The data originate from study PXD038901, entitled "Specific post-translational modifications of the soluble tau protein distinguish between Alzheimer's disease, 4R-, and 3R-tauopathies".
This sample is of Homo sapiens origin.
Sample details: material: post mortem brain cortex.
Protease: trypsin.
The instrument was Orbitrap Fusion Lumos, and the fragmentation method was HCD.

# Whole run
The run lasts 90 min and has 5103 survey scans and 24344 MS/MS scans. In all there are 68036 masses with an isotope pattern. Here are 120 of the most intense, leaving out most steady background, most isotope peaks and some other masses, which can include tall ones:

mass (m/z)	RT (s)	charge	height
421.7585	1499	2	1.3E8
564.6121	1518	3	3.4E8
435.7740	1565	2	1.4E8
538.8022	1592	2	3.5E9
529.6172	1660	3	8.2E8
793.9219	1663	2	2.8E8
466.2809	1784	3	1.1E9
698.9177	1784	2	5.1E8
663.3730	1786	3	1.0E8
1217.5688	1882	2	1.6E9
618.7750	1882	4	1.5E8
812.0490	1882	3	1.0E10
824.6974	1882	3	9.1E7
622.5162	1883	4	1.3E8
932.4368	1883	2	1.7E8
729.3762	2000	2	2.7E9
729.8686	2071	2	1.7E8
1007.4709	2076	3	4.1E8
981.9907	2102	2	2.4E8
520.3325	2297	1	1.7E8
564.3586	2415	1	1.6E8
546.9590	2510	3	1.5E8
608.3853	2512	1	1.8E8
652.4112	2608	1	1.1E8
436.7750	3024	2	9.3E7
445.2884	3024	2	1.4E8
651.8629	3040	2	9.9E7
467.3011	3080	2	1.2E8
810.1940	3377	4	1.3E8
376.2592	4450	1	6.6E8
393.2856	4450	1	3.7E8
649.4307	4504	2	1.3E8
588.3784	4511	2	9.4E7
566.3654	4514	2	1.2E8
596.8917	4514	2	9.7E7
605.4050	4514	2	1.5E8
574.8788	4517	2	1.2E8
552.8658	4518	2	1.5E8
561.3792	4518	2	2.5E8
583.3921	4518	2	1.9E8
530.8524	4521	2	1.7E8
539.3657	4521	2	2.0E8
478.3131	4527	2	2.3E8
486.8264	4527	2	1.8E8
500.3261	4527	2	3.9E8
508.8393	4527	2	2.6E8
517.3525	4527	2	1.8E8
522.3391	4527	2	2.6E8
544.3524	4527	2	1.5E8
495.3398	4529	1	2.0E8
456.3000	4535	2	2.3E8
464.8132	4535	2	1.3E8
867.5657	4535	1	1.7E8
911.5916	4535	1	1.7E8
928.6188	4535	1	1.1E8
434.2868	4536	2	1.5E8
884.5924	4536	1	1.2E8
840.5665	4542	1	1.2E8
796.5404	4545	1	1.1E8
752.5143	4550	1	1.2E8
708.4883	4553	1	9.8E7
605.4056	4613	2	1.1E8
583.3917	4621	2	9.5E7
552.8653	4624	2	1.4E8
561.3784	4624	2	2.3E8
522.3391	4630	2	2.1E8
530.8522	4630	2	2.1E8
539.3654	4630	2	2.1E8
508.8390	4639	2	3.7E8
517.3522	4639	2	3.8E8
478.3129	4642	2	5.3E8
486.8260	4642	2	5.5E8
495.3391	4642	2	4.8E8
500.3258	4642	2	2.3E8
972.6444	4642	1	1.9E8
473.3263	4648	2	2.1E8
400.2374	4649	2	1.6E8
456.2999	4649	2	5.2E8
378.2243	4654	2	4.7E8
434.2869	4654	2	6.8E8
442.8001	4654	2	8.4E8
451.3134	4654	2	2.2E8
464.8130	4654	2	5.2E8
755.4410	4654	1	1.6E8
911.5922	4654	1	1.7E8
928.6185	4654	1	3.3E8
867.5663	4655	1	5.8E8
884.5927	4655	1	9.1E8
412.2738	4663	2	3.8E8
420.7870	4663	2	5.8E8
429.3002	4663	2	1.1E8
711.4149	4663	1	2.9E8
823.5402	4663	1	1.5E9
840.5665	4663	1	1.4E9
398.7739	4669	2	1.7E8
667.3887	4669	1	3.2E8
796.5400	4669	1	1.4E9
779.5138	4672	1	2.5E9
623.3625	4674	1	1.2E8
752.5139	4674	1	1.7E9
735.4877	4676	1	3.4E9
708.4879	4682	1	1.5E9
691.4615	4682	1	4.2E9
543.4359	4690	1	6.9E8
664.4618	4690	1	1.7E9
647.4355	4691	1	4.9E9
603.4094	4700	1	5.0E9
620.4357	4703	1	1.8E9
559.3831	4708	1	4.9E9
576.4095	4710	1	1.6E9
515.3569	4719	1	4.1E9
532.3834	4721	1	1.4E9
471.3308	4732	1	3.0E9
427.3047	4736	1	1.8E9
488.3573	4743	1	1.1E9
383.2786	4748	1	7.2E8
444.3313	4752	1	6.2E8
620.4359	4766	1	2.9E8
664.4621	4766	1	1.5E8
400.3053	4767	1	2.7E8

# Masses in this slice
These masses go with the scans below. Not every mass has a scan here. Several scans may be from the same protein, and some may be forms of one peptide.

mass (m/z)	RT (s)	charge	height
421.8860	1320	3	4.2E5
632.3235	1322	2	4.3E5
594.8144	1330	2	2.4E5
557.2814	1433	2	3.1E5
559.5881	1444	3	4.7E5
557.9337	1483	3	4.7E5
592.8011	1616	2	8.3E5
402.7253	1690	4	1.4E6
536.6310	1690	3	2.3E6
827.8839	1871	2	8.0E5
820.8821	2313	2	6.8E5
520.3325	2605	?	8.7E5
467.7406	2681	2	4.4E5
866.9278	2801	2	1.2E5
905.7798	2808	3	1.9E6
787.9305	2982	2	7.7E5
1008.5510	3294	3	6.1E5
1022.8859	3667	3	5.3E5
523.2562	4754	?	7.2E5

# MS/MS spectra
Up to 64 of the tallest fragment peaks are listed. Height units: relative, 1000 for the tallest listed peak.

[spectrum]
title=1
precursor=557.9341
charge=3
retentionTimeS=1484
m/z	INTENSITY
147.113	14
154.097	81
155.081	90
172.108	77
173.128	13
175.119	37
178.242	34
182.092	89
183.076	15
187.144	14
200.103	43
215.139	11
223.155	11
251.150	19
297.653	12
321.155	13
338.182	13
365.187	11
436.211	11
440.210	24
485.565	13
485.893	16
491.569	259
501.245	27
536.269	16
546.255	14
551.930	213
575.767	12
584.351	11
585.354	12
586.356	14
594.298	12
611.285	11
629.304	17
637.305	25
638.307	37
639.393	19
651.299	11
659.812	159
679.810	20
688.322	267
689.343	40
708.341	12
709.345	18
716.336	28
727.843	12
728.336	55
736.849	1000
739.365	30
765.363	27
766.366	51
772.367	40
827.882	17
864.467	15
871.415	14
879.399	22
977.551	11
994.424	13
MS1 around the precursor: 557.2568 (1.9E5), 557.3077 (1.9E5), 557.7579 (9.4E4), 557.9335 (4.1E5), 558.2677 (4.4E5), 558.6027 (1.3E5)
Potential peptides:
1. QAPGPARDYSQYYR | firm, 99%
What each peak is: y1 +R (175.119), y2 +Y (338.182), y3 +Y (501.245), y4 +Q (629.304), y5 +S (716.336), y6 +Y (879.399), y7 +D (994.424), y8++ +R (575.767), y9++ +A (611.285), y10++ +P (659.812), y11++ +G (688.322), y12++ +P (736.849), y12+++ (491.569), y13++ +A (772.367), b2 +QA (200.103), y2-NH3 (321.155), y10-NH3++ (651.299), y11-NH3++ (679.810), y12-H2O++ (727.843), y12-NH3++ (728.336), b2-H2O (182.092), b2-NH3 (183.076), a2 (172.108), p-H2O+++ (551.930), internal PG (155.081), internal PGPARD (594.298)

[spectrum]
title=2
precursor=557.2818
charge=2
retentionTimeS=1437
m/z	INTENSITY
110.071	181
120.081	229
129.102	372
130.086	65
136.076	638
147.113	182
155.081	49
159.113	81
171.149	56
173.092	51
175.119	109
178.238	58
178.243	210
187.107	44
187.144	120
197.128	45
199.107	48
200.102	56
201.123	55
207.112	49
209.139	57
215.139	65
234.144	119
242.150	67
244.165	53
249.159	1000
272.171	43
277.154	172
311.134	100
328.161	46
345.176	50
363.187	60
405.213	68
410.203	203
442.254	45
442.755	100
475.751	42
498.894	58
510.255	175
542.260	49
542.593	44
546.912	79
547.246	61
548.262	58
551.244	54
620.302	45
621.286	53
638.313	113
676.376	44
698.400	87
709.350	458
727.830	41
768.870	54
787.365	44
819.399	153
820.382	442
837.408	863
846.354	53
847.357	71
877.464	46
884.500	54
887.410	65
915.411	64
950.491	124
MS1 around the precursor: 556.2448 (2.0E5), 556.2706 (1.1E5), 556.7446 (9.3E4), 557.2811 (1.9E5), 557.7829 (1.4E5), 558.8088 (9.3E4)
Potential peptides:
1. YIQAQFESK | firm, 99%
What each peak is: y1 +K (147.113), y2 +S (234.144), y3 +E (363.187), y4 +F (510.255), y5 +Q (638.313), y6 +A (709.350), y7 +Q (837.408), y8 +I (950.491), y8++ (475.751), b2 +YI (277.154), b3 +Q (405.213), y1-H2O (129.102), y1-NH3 (130.086), y3-H2O (345.176), y5-H2O (620.302), y5-NH3 (621.286), y7-H2O (819.399), y7-NH3 (820.382), y7-H2O++ (410.203), a2 (249.159), internal QA (200.102), internal IQ (242.150), internal QAQ (328.161), imm(F) (120.081), imm(Y) (136.076)

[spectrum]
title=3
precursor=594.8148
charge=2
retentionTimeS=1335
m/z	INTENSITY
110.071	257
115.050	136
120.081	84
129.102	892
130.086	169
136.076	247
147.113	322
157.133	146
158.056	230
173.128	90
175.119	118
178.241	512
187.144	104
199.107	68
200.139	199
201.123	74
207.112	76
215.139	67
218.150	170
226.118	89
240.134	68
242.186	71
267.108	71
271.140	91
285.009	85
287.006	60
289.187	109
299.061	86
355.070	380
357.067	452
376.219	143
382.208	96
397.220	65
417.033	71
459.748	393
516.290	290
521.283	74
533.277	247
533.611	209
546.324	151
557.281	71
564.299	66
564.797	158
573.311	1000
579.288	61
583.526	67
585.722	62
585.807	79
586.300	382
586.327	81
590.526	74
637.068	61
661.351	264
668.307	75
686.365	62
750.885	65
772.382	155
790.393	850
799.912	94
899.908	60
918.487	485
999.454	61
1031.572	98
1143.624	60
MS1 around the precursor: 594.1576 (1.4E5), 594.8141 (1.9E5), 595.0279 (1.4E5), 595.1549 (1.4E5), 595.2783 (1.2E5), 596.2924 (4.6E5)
Potential peptides:
1. [+43.0058]-NLKEDGISAAK | good, 90%
What each peak is: y1 +K (147.113), y2 +A (218.150), y3 +A (289.187), y4 +S (376.219), y6 +GI (546.324), y7 +D (661.351), y8 +E (790.393), y9 +K (918.487), y9++ (459.748), y10 +L (1031.572), y10++ (516.290), b1 +[+43.0058]-N (158.056), b2 +L (271.140), y1-H2O (129.102), y1-NH3 (130.086), y2-H2O (200.139), y2-NH3 (201.123), y8-H2O (772.382), b3-NH3 (382.208), p-H2O++ (585.807), p-NH3++ (586.300)

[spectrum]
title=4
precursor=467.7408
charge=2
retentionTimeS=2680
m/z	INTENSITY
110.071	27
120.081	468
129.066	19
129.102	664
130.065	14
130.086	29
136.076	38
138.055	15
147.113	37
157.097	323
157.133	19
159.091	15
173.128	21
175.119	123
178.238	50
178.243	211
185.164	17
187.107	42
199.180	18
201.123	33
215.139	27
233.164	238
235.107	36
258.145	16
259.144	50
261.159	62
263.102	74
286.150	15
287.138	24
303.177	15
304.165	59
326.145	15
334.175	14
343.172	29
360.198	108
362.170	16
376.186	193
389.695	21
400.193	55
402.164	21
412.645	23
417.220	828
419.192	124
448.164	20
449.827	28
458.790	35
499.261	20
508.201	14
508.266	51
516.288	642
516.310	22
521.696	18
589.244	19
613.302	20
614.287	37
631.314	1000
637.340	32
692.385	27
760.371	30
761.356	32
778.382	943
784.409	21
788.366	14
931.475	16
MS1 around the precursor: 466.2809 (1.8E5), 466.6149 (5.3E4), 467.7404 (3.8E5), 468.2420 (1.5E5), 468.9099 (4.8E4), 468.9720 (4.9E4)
Potential peptides:
1. [+43.0058]-LFDVGGQR | good, 85%
What each peak is: y1 +R (175.119), y2 +Q (303.177), y3 +G (360.198), y4 +G (417.220), y5 +V (516.288), y6 +D (631.314), y7 +F (778.382), y7++ (389.695), b1 +[+43.0058]-L (157.097), b2 +F (304.165), b3 +D (419.192), y3-NH3 (343.172), y4-NH3 (400.193), y5-NH3 (499.261), y6-H2O (613.302), y7-NH3 (761.356), b6-H2O (614.287), a1 (129.102), internal FD-CO (235.107), internal FD (263.102), internal FDV (362.170), imm(F) (120.081)

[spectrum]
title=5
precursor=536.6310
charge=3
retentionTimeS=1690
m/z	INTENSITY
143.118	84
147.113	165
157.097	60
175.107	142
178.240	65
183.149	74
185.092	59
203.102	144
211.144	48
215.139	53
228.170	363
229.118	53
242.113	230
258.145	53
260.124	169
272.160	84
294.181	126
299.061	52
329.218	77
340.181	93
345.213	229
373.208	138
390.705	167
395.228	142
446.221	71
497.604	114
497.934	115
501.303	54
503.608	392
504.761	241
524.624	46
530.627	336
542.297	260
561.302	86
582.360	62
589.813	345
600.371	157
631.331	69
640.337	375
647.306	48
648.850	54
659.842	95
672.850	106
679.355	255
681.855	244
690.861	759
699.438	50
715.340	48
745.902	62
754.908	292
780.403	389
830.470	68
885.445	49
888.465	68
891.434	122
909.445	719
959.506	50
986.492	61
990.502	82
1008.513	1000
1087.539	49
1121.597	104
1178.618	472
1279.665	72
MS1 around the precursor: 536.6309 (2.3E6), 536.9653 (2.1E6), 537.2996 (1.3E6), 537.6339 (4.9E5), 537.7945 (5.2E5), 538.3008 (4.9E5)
Potential peptides:
1. VKTTGIVETHFTFK | firm, 99%
What each peak is: y1 +K (147.113), y2 +F (294.181), y3 +T (395.228), y4 +F (542.297), y5 +H (679.355), y5++ (340.181), y6 +T (780.403), y6++ (390.705), y7 +E (909.445), y8 +V (1008.513), y8++ (504.761), y9 +I (1121.597), y9++ (561.302), y10 +G (1178.618), y10++ (589.813), y11 +T (1279.665), y11++ (640.337), y12++ +T (690.861), y13++ +K (754.908), y13+++ (503.608), b2 +VK (228.170), b3 +T (329.218), b6 +TGI (600.371), b7 +V (699.438), y7-H2O (891.434), y7-H2O++ (446.221), y8-H2O (990.502), y11-H2O++ (631.331), y12-H2O++ (681.855), y13-H2O++ (745.902), b2-NH3 (211.144), b6-H2O (582.360), b12-H2O++ (648.850), p-H2O+++ (530.627), internal TT-CO (175.107), internal TT-H2O (185.092), internal TT (203.102), internal VE (229.118), internal TTG-H2O (242.113), internal TTG (260.124), internal TGI (272.160), internal TTGI (373.208)

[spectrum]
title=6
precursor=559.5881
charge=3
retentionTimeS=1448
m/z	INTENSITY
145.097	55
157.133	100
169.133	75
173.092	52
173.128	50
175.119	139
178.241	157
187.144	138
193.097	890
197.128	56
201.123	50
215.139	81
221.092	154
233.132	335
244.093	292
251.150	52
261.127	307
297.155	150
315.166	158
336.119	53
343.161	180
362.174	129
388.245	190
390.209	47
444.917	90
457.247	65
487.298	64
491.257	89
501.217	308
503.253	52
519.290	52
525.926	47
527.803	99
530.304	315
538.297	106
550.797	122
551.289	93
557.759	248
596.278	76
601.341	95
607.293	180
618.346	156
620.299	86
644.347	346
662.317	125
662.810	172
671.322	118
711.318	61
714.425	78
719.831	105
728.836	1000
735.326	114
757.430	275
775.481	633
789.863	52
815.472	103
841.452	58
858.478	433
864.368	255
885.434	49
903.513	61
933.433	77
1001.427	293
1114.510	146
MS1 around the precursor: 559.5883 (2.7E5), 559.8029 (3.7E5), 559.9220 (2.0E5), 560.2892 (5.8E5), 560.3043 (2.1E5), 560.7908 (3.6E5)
Potential peptides:
1. GYDQVLHEDETTNR | firm, 99%
What each peak is: y1 +R (175.119), y3 +TN (390.209), y4 +T (491.257), y5 +E (620.299), y6 +D (735.326), y7 +E (864.368), y8 +H (1001.427), y8++ (501.217), y9 +L (1114.510), y9++ (557.759), y10++ +V (607.293), y11++ +Q (671.322), y12++ +D (728.836), b2 +GY (221.092), b3 +D (336.119), y11-H2O++ (662.317), y11-NH3++ (662.810), y12-H2O++ (719.831), a2 (193.097), internal DQ (244.093), internal LH (251.150), internal DQV (343.161)

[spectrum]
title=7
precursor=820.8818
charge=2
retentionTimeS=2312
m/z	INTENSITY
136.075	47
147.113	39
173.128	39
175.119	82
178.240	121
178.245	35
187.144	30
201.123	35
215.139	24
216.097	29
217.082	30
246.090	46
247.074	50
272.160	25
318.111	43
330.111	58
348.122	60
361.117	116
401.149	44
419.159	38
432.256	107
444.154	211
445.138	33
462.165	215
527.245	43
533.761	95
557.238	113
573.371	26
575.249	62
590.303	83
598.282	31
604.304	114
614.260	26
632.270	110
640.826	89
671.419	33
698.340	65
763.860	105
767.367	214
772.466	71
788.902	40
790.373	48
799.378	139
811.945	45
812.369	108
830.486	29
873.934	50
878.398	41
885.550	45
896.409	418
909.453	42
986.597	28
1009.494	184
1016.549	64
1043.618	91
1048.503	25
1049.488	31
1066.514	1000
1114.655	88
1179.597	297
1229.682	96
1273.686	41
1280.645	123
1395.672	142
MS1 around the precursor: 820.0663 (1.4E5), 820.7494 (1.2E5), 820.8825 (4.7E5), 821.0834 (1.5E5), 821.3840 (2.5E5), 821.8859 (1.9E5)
Potential peptides:
1. [+43.0058]-AMDTLGIEYGDKER | good, 85%
What each peak is: y1 +R (175.119), y3 +KE (432.256), y5 +GD (604.304), y6 +Y (767.367), y7 +E (896.409), y8 +I (1009.494), y9 +G (1066.514), y9++ (533.761), y10 +L (1179.597), y10++ (590.303), y11 +T (1280.645), y11++ (640.826), y12 +D (1395.672), y12++ (698.340), y13++ +M (763.860), b2 +[+43.0058]-AM (246.090), b3 +D (361.117), b4 +T (462.165), b5 +L (575.249), b6 +G (632.270), y7-H2O (878.398), y9-H2O (1048.503), y9-NH3 (1049.488), b4-H2O (444.154), b5-H2O (557.238), b6-H2O (614.260), p-NH3++ (812.369), internal TL-CO (187.144), internal TL (215.139), internal DT (217.082), internal MD (247.074), internal TLG (272.160), internal MDT-H2O (330.111), internal MDT (348.122), imm(Y) (136.075)

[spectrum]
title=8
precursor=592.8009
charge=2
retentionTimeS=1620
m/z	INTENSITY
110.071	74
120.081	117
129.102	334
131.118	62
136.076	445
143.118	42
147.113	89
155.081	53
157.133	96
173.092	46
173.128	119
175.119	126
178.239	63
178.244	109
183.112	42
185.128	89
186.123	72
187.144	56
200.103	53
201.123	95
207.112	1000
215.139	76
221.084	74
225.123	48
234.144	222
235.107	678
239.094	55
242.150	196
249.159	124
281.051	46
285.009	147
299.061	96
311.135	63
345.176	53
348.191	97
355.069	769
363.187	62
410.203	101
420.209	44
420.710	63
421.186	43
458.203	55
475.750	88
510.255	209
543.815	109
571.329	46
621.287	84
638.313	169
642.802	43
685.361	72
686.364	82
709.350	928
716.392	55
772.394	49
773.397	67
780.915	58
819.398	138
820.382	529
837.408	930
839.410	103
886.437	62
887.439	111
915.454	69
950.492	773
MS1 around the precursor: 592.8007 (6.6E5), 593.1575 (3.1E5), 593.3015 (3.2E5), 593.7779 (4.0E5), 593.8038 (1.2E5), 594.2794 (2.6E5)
Against scan 2, this peptide measures about 71.04 Da heavier. Shared peaks include scan 2's y2, y3, y4, y5, y6, y7, y8 and y8++. Moved by the same mass: that scan's b2 to 348.191 (b3 here).
Potential peptides:
1. AYIQAQFESK | firm, 99%
What each peak is: y1 +K (147.113), y2 +S (234.144), y3 +E (363.187), y4 +F (510.255), y5 +Q (638.313), y6 +A (709.350), y7 +Q (837.408), y8 +I (950.492), y8++ (475.750), b2 +AY (235.107), b3 +I (348.191), y1-H2O (129.102), y3-H2O (345.176), y5-NH3 (621.287), y7-H2O (819.398), y7-NH3 (820.382), y7-H2O++ (410.203), a2 (207.112), internal QA (200.103), internal IQ (242.150), imm(F) (120.081), imm(Y) (136.076)

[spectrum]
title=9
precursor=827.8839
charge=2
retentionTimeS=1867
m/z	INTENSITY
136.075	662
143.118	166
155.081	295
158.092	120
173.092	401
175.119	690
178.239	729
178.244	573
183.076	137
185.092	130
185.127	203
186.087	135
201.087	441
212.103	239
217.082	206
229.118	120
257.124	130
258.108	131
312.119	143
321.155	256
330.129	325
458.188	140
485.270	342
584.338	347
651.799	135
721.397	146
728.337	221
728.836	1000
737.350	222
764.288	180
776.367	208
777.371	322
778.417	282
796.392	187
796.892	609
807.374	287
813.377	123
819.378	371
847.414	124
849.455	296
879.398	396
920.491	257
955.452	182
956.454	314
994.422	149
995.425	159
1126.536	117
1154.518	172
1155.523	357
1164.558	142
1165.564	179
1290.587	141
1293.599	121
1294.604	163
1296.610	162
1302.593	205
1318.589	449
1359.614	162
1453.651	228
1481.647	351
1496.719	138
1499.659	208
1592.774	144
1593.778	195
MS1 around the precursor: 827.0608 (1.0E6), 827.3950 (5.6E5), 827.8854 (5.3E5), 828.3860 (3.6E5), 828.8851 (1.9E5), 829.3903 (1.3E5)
Against scan 1, this peptide measures about 17.03 Da lighter. Shared peaks include that scan's y1, y6 and y7. Moved by the same mass: that scan's b2 to 183.076.
Potential peptides:
1. [-17.0265]-QAPGPARDYSQYYR | good, 90%
What each peak is: y1 +R (175.119), y6 (879.398), y7 +D (994.422), b2 +[-17.0265]-QA (183.076), b8 (776.367), b11 +YSQ (1154.518), y1-NH3 (158.092), y2-NH3 (321.155), y12-NH3++ (728.337), a2 (155.081), imm(Y) (136.075), y7 isotope (995.425)

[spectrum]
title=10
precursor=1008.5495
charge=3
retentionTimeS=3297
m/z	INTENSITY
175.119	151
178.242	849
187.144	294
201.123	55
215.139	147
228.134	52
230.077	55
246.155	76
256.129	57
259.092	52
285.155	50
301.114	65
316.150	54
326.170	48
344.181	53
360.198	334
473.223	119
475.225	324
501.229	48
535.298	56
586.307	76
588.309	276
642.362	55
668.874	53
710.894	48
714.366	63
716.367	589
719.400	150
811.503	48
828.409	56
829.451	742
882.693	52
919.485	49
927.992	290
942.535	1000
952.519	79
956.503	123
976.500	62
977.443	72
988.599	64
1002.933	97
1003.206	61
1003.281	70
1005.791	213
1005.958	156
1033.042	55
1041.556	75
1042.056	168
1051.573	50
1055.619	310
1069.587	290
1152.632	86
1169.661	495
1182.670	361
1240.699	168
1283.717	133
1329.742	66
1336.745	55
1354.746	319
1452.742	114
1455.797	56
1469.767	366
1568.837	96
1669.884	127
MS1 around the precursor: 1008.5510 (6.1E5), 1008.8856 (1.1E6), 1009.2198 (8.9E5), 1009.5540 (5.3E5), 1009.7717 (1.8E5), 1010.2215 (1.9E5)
Potential peptides:
1. TIEELQNKILTATVDNANILLQIDNAR | firm, 99%
What each peak is: y1 +R (175.119), y2 +A (246.155), y3 +N (360.198), y4 +D (475.225), y5 +I (588.309), y6 +Q (716.367), y7 +L (829.451), y8 +L (942.535), y9 +I (1055.619), y10 +N (1169.661), y11 +A (1240.699), y13 +DN (1469.767), y14 +V (1568.837), b2 +TI (215.139), b3 +E (344.181), b4 +E (473.223), b5 +L (586.307), b6 +Q (714.366), b7 +N (828.409), b8 +K (956.503), b9 +I (1069.587), b9++ (535.298), b10 +L (1182.670), b11 +T (1283.717), b11++ (642.362), b12 +A (1354.746), b13 +T (1455.797), b15 +VD (1669.884), b17++ +NA (927.992), b19++ +NI (1041.556), y10-NH3 (1152.632), y13-NH3 (1452.742), b3-H2O (326.170), b9-H2O (1051.573), b12-H2O (1336.745), b12-H2O++ (668.874), b13-H2O++ (719.400), b17-NH3++ (919.485), b18-NH3++ (976.500), b19-NH3++ (1033.042), a2 (187.144), internal TV (201.123), internal NI (228.134), internal DN (230.077), internal EE (259.092), internal DNA (301.114), internal TVD (316.150), b19++ isotope (1042.056)

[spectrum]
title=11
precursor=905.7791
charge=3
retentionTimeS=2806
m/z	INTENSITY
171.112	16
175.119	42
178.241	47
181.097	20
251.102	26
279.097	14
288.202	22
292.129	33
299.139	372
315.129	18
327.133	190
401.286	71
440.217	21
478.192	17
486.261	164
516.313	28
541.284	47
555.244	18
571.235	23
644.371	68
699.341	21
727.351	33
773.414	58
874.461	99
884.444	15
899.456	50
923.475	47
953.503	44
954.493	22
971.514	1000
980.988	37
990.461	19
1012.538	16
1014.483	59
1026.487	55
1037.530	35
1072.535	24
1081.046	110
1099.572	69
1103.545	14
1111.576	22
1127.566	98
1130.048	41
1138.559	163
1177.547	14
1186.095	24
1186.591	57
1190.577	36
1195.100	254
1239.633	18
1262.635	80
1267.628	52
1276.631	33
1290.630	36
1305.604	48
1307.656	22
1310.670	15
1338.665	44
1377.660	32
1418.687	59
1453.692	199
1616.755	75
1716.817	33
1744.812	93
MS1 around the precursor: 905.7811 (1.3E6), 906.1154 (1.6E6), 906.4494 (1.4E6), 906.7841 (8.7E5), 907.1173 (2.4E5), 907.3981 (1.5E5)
Potential peptides:
1. YYLDSLDRIGAADYQPTEQDILR | firm, 99%
What each peak is: y1 +R (175.119), y2 +L (288.202), y3 +I (401.286), y4 +D (516.313), y5 +Q (644.371), y6 +E (773.414), y7 +T (874.461), y8 +P (971.514), y8++ (486.261), y9 +Q (1099.572), y10 +Y (1262.635), y11 +D (1377.660), y16++ (923.475), y17++ +D (980.988), y18++ +L (1037.530), y19++ +S (1081.046), y20++ +D (1138.559), y21++ +L (1195.100), y22++ +Y (1276.631), b2 +YY (327.133), b3 +L (440.217), b4 +D (555.244), b8 (1026.487), b11 +IGA (1267.628), b12 +A (1338.665), b13 +D (1453.692), b13++ (727.351), b14 +Y (1616.755), b15 +Q (1744.812), y8-H2O (953.503), y8-NH3 (954.493), y9-H2O++ (541.284), y19-NH3++ (1072.535), y20-NH3++ (1130.048), y21-H2O++ (1186.095), y21-NH3++ (1186.591), a2 (299.139), a11 (1239.633), a12 (1310.670), a15 (1716.817), internal IG (171.112), internal DY-CO (251.102), internal DY (279.097), internal YQ (292.129), internal GAAD (315.129), internal ADYQ (478.192), internal PTEQD (571.235)

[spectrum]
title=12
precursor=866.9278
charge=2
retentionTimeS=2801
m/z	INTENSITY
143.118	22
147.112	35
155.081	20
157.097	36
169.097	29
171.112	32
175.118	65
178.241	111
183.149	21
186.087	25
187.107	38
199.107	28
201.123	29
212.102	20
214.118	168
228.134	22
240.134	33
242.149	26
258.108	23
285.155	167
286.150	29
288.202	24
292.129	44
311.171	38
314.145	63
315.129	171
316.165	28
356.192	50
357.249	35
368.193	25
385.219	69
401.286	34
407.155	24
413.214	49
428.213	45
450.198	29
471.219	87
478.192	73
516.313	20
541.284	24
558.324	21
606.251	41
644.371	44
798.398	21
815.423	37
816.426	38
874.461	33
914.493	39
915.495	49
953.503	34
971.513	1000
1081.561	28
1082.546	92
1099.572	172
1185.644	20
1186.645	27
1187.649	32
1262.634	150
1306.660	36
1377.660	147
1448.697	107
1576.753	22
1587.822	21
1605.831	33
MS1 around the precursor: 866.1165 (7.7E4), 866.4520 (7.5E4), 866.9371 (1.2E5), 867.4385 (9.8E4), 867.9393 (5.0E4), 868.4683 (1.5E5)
Against scan 11, this peptide measures about 982.47 Da lighter. Shared peaks include scan 11's y3, y4, y5, y7, y8, y9, y10 and y11. Shifted by that mass: that scan's b11 to 285.155 (b3 here), b12 to 356.192 (b4 here), b13 to 471.219 (b5 here).
Potential peptides:
1. [+43.0058]-IGAADYQPTEQDILR | good, 90%
What each peak is: y1 +R (175.118), y2 +L (288.202), y3 +I (401.286), y4 +D (516.313), y5 +Q (644.371), y7 +TE (874.461), y8 +P (971.513), y9 +Q (1099.572), y10 +Y (1262.634), y11 +D (1377.660), y12 +A (1448.697), y14 +GA (1576.753), b1 +[+43.0058]-I (157.097), b2 +G (214.118), b3 +A (285.155), b4 +A (356.192), b5 +D (471.219), y8-H2O (953.503), y9-H2O (1081.561), y9-NH3 (1082.546), y9-H2O++ (541.284), internal PT-CO (171.112), internal PT (199.107), internal EQ (258.108), internal YQ (292.129), internal GAAD (315.129), internal DYQ (407.155), internal ADYQ (478.192)

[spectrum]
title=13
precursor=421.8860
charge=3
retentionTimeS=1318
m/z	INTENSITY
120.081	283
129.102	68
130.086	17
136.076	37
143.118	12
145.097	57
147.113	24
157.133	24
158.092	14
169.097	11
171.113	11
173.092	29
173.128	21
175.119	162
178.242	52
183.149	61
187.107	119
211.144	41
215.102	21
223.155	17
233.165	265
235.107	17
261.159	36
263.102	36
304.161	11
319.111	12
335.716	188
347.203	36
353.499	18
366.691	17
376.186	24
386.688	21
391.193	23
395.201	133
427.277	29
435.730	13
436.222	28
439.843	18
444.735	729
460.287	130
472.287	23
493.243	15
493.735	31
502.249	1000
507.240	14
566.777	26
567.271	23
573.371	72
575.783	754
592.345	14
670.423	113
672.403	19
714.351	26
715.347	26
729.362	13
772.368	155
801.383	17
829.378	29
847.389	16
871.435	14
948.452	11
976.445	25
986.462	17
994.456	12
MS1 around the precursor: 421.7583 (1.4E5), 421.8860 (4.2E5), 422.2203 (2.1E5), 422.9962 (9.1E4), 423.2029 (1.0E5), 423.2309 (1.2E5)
Potential peptides:
1. LFDVGGQRSER | firm, 99%
What each peak is: y1 +R (175.119), y2 +E (304.161), y3 +S (391.193), y6++ +GQR (366.691), y7++ +G (395.201), y8++ +V (444.735), y9++ +D (502.249), y10++ +F (575.783), b2 +LF (261.159), b3 +D (376.186), y1-NH3 (158.092), y6-NH3 (715.347), y7-NH3 (772.368), y7-NH3++ (386.688), y8-NH3 (871.435), y8-H2O++ (435.730), y8-NH3++ (436.222), y9-NH3 (986.462), y9-H2O++ (493.243), y9-NH3++ (493.735), y10-H2O++ (566.777), y10-NH3++ (567.271), a2 (233.165), internal DV-CO (187.107), internal DV (215.102), internal FD-CO (235.107), internal FD (263.102), imm(F) (120.081)

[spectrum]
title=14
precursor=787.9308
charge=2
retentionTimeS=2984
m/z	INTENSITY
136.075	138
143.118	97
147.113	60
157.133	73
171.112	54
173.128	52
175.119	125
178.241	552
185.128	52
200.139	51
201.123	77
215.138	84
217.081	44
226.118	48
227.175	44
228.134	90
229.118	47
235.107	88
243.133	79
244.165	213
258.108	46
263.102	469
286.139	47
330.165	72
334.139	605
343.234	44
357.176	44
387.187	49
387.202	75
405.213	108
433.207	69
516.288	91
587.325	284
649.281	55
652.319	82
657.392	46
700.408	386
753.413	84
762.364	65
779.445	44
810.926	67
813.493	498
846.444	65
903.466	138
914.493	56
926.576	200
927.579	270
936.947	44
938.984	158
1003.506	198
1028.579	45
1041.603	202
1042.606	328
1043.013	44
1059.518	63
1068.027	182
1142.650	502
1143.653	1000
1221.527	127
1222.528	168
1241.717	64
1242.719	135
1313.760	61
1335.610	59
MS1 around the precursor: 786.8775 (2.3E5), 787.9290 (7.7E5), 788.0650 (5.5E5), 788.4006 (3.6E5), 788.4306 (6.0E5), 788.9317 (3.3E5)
Potential peptides:
1. FDAVTDIIIANNLR | firm, 99%
What each peak is: y1 +R (175.119), y4 +NNL (516.288), y5 +A (587.325), y6 +I (700.408), y7 +I (813.493), y8 +I (926.576), y9 +D (1041.603), y10 +T (1142.650), y11 +V (1241.717), b2 +FD (263.102), b3 +A (334.139), b4 +V (433.207), b6 +TD (649.281), b7 +I (762.364), a2 (235.107), a4 (405.213), internal DAV (286.139), internal TDI (330.165), internal DAVT (387.187)

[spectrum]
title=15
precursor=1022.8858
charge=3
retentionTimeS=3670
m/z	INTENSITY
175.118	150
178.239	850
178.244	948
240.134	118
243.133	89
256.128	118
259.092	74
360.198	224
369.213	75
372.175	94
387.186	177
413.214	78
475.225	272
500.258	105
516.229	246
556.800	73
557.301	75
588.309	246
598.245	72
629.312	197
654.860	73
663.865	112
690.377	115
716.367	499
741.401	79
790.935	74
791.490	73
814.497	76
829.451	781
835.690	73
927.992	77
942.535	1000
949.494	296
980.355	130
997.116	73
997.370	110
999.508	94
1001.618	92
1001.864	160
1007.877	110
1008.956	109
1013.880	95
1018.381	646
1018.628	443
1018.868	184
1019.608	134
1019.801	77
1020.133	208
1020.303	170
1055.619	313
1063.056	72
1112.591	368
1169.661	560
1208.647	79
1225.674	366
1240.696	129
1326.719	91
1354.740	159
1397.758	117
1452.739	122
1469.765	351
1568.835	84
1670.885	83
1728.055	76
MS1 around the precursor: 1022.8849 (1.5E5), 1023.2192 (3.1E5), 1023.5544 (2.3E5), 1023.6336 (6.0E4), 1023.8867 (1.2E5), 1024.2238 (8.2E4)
Compared with scan 10, the neutral mass is about 43.01 Da heavier. Recurring here: that scan's y6, y7, y8, y9, y10, y11, y13 and y14. Moved by the same mass: that scan's b3 to 387.186, b4 to 516.229, b5 to 629.312, b8 to 999.508, b9 to 1112.591.
Potential peptides:
1. [+43.0058]-TIEELQNKILTATVDNANILLQIDNAR | good, 85%
What each peak is: y1 +R (175.118), y3 +NA (360.198), y4 +D (475.225), y5 +I (588.309), y6 +Q (716.367), y7 +L (829.451), y8 +L (942.535), y9 +I (1055.619), y10 +N (1169.661), y11 +A (1240.696), y12 +N (1354.740), y13 +D (1469.765), y14 +V (1568.835), b3 +[+43.0058]-TIE (387.186), b4 +E (516.229), b5 +L (629.312), b8 +QNK (999.508), b8++ (500.258), b9 +I (1112.591), b9++ (556.800), b10 +L (1225.674), b11 +T (1326.719), b11++ (663.865), b12 +A (1397.758), b17++ (949.494), b19++ +NI (1063.056), y13-NH3 (1452.739), b2-H2O (240.134), b10-NH3 (1208.647), b11-H2O++ (654.860), b12-H2O++ (690.377), b13-NH3++ (741.401), b14-NH3++ (790.935), internal IE (243.133), internal EE (259.092), internal IEE (372.175), internal NANI (413.214), b9++ isotope (557.301)

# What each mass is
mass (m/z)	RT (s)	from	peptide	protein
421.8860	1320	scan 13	LFDVGGQRSER	GNAO1
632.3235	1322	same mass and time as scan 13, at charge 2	LFDVGGQRSER	GNAO1
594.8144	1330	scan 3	[+43.0058]-NLKEDGISAAK	GNAO1
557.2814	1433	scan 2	YIQAQFESK	GNAO1
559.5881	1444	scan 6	GYDQVLHEDETTNR	GNAO1
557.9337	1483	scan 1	QAPGPARDYSQYYR	KRT17 (or a close relative)
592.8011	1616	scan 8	AYIQAQFESK	GNAO1
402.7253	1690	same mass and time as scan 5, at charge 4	VKTTGIVETHFTFK	GNAO1 (or a close relative)
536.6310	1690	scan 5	VKTTGIVETHFTFK	GNAO1 (or a close relative)
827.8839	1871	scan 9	[-17.0265]-QAPGPARDYSQYYR	KRT17 (or a close relative)
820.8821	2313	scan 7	[+43.0058]-AMDTLGIEYGDKER	GNAO1
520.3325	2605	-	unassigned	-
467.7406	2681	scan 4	[+43.0058]-LFDVGGQR	GNAO1
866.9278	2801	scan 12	[+43.0058]-IGAADYQPTEQDILR	GNAO1
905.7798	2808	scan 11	YYLDSLDRIGAADYQPTEQDILR	GNAO1
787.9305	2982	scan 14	FDAVTDIIIANNLR	GNAO1
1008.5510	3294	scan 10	TIEELQNKILTATVDNANILLQIDNAR	KRT17 (or a close relative)
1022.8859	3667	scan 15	[+43.0058]-TIEELQNKILTATVDNANILLQIDNAR	KRT17 (or a close relative)
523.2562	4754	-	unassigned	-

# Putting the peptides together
- Scans 1, 9, 10 and 15: 2 peptides of Keratin, type I cytoskeletal 17 (KRT17, Q04695). These scans cover residues 123-163 of its 432 residues.
- Scans 2, 3, 4, 5, 6, 7, 8, 11, 12, 13 and 14: 11 peptides of Guanine nucleotide-binding protein G(o) subunit alpha (GNAO1, P09471). These scans cover residues 22-32, 87-100, 155-177, 180-193, 199-209, 230-243, 302-311 and 336-349 of its 354 residues. 1 of the peptides could also come from a close relative.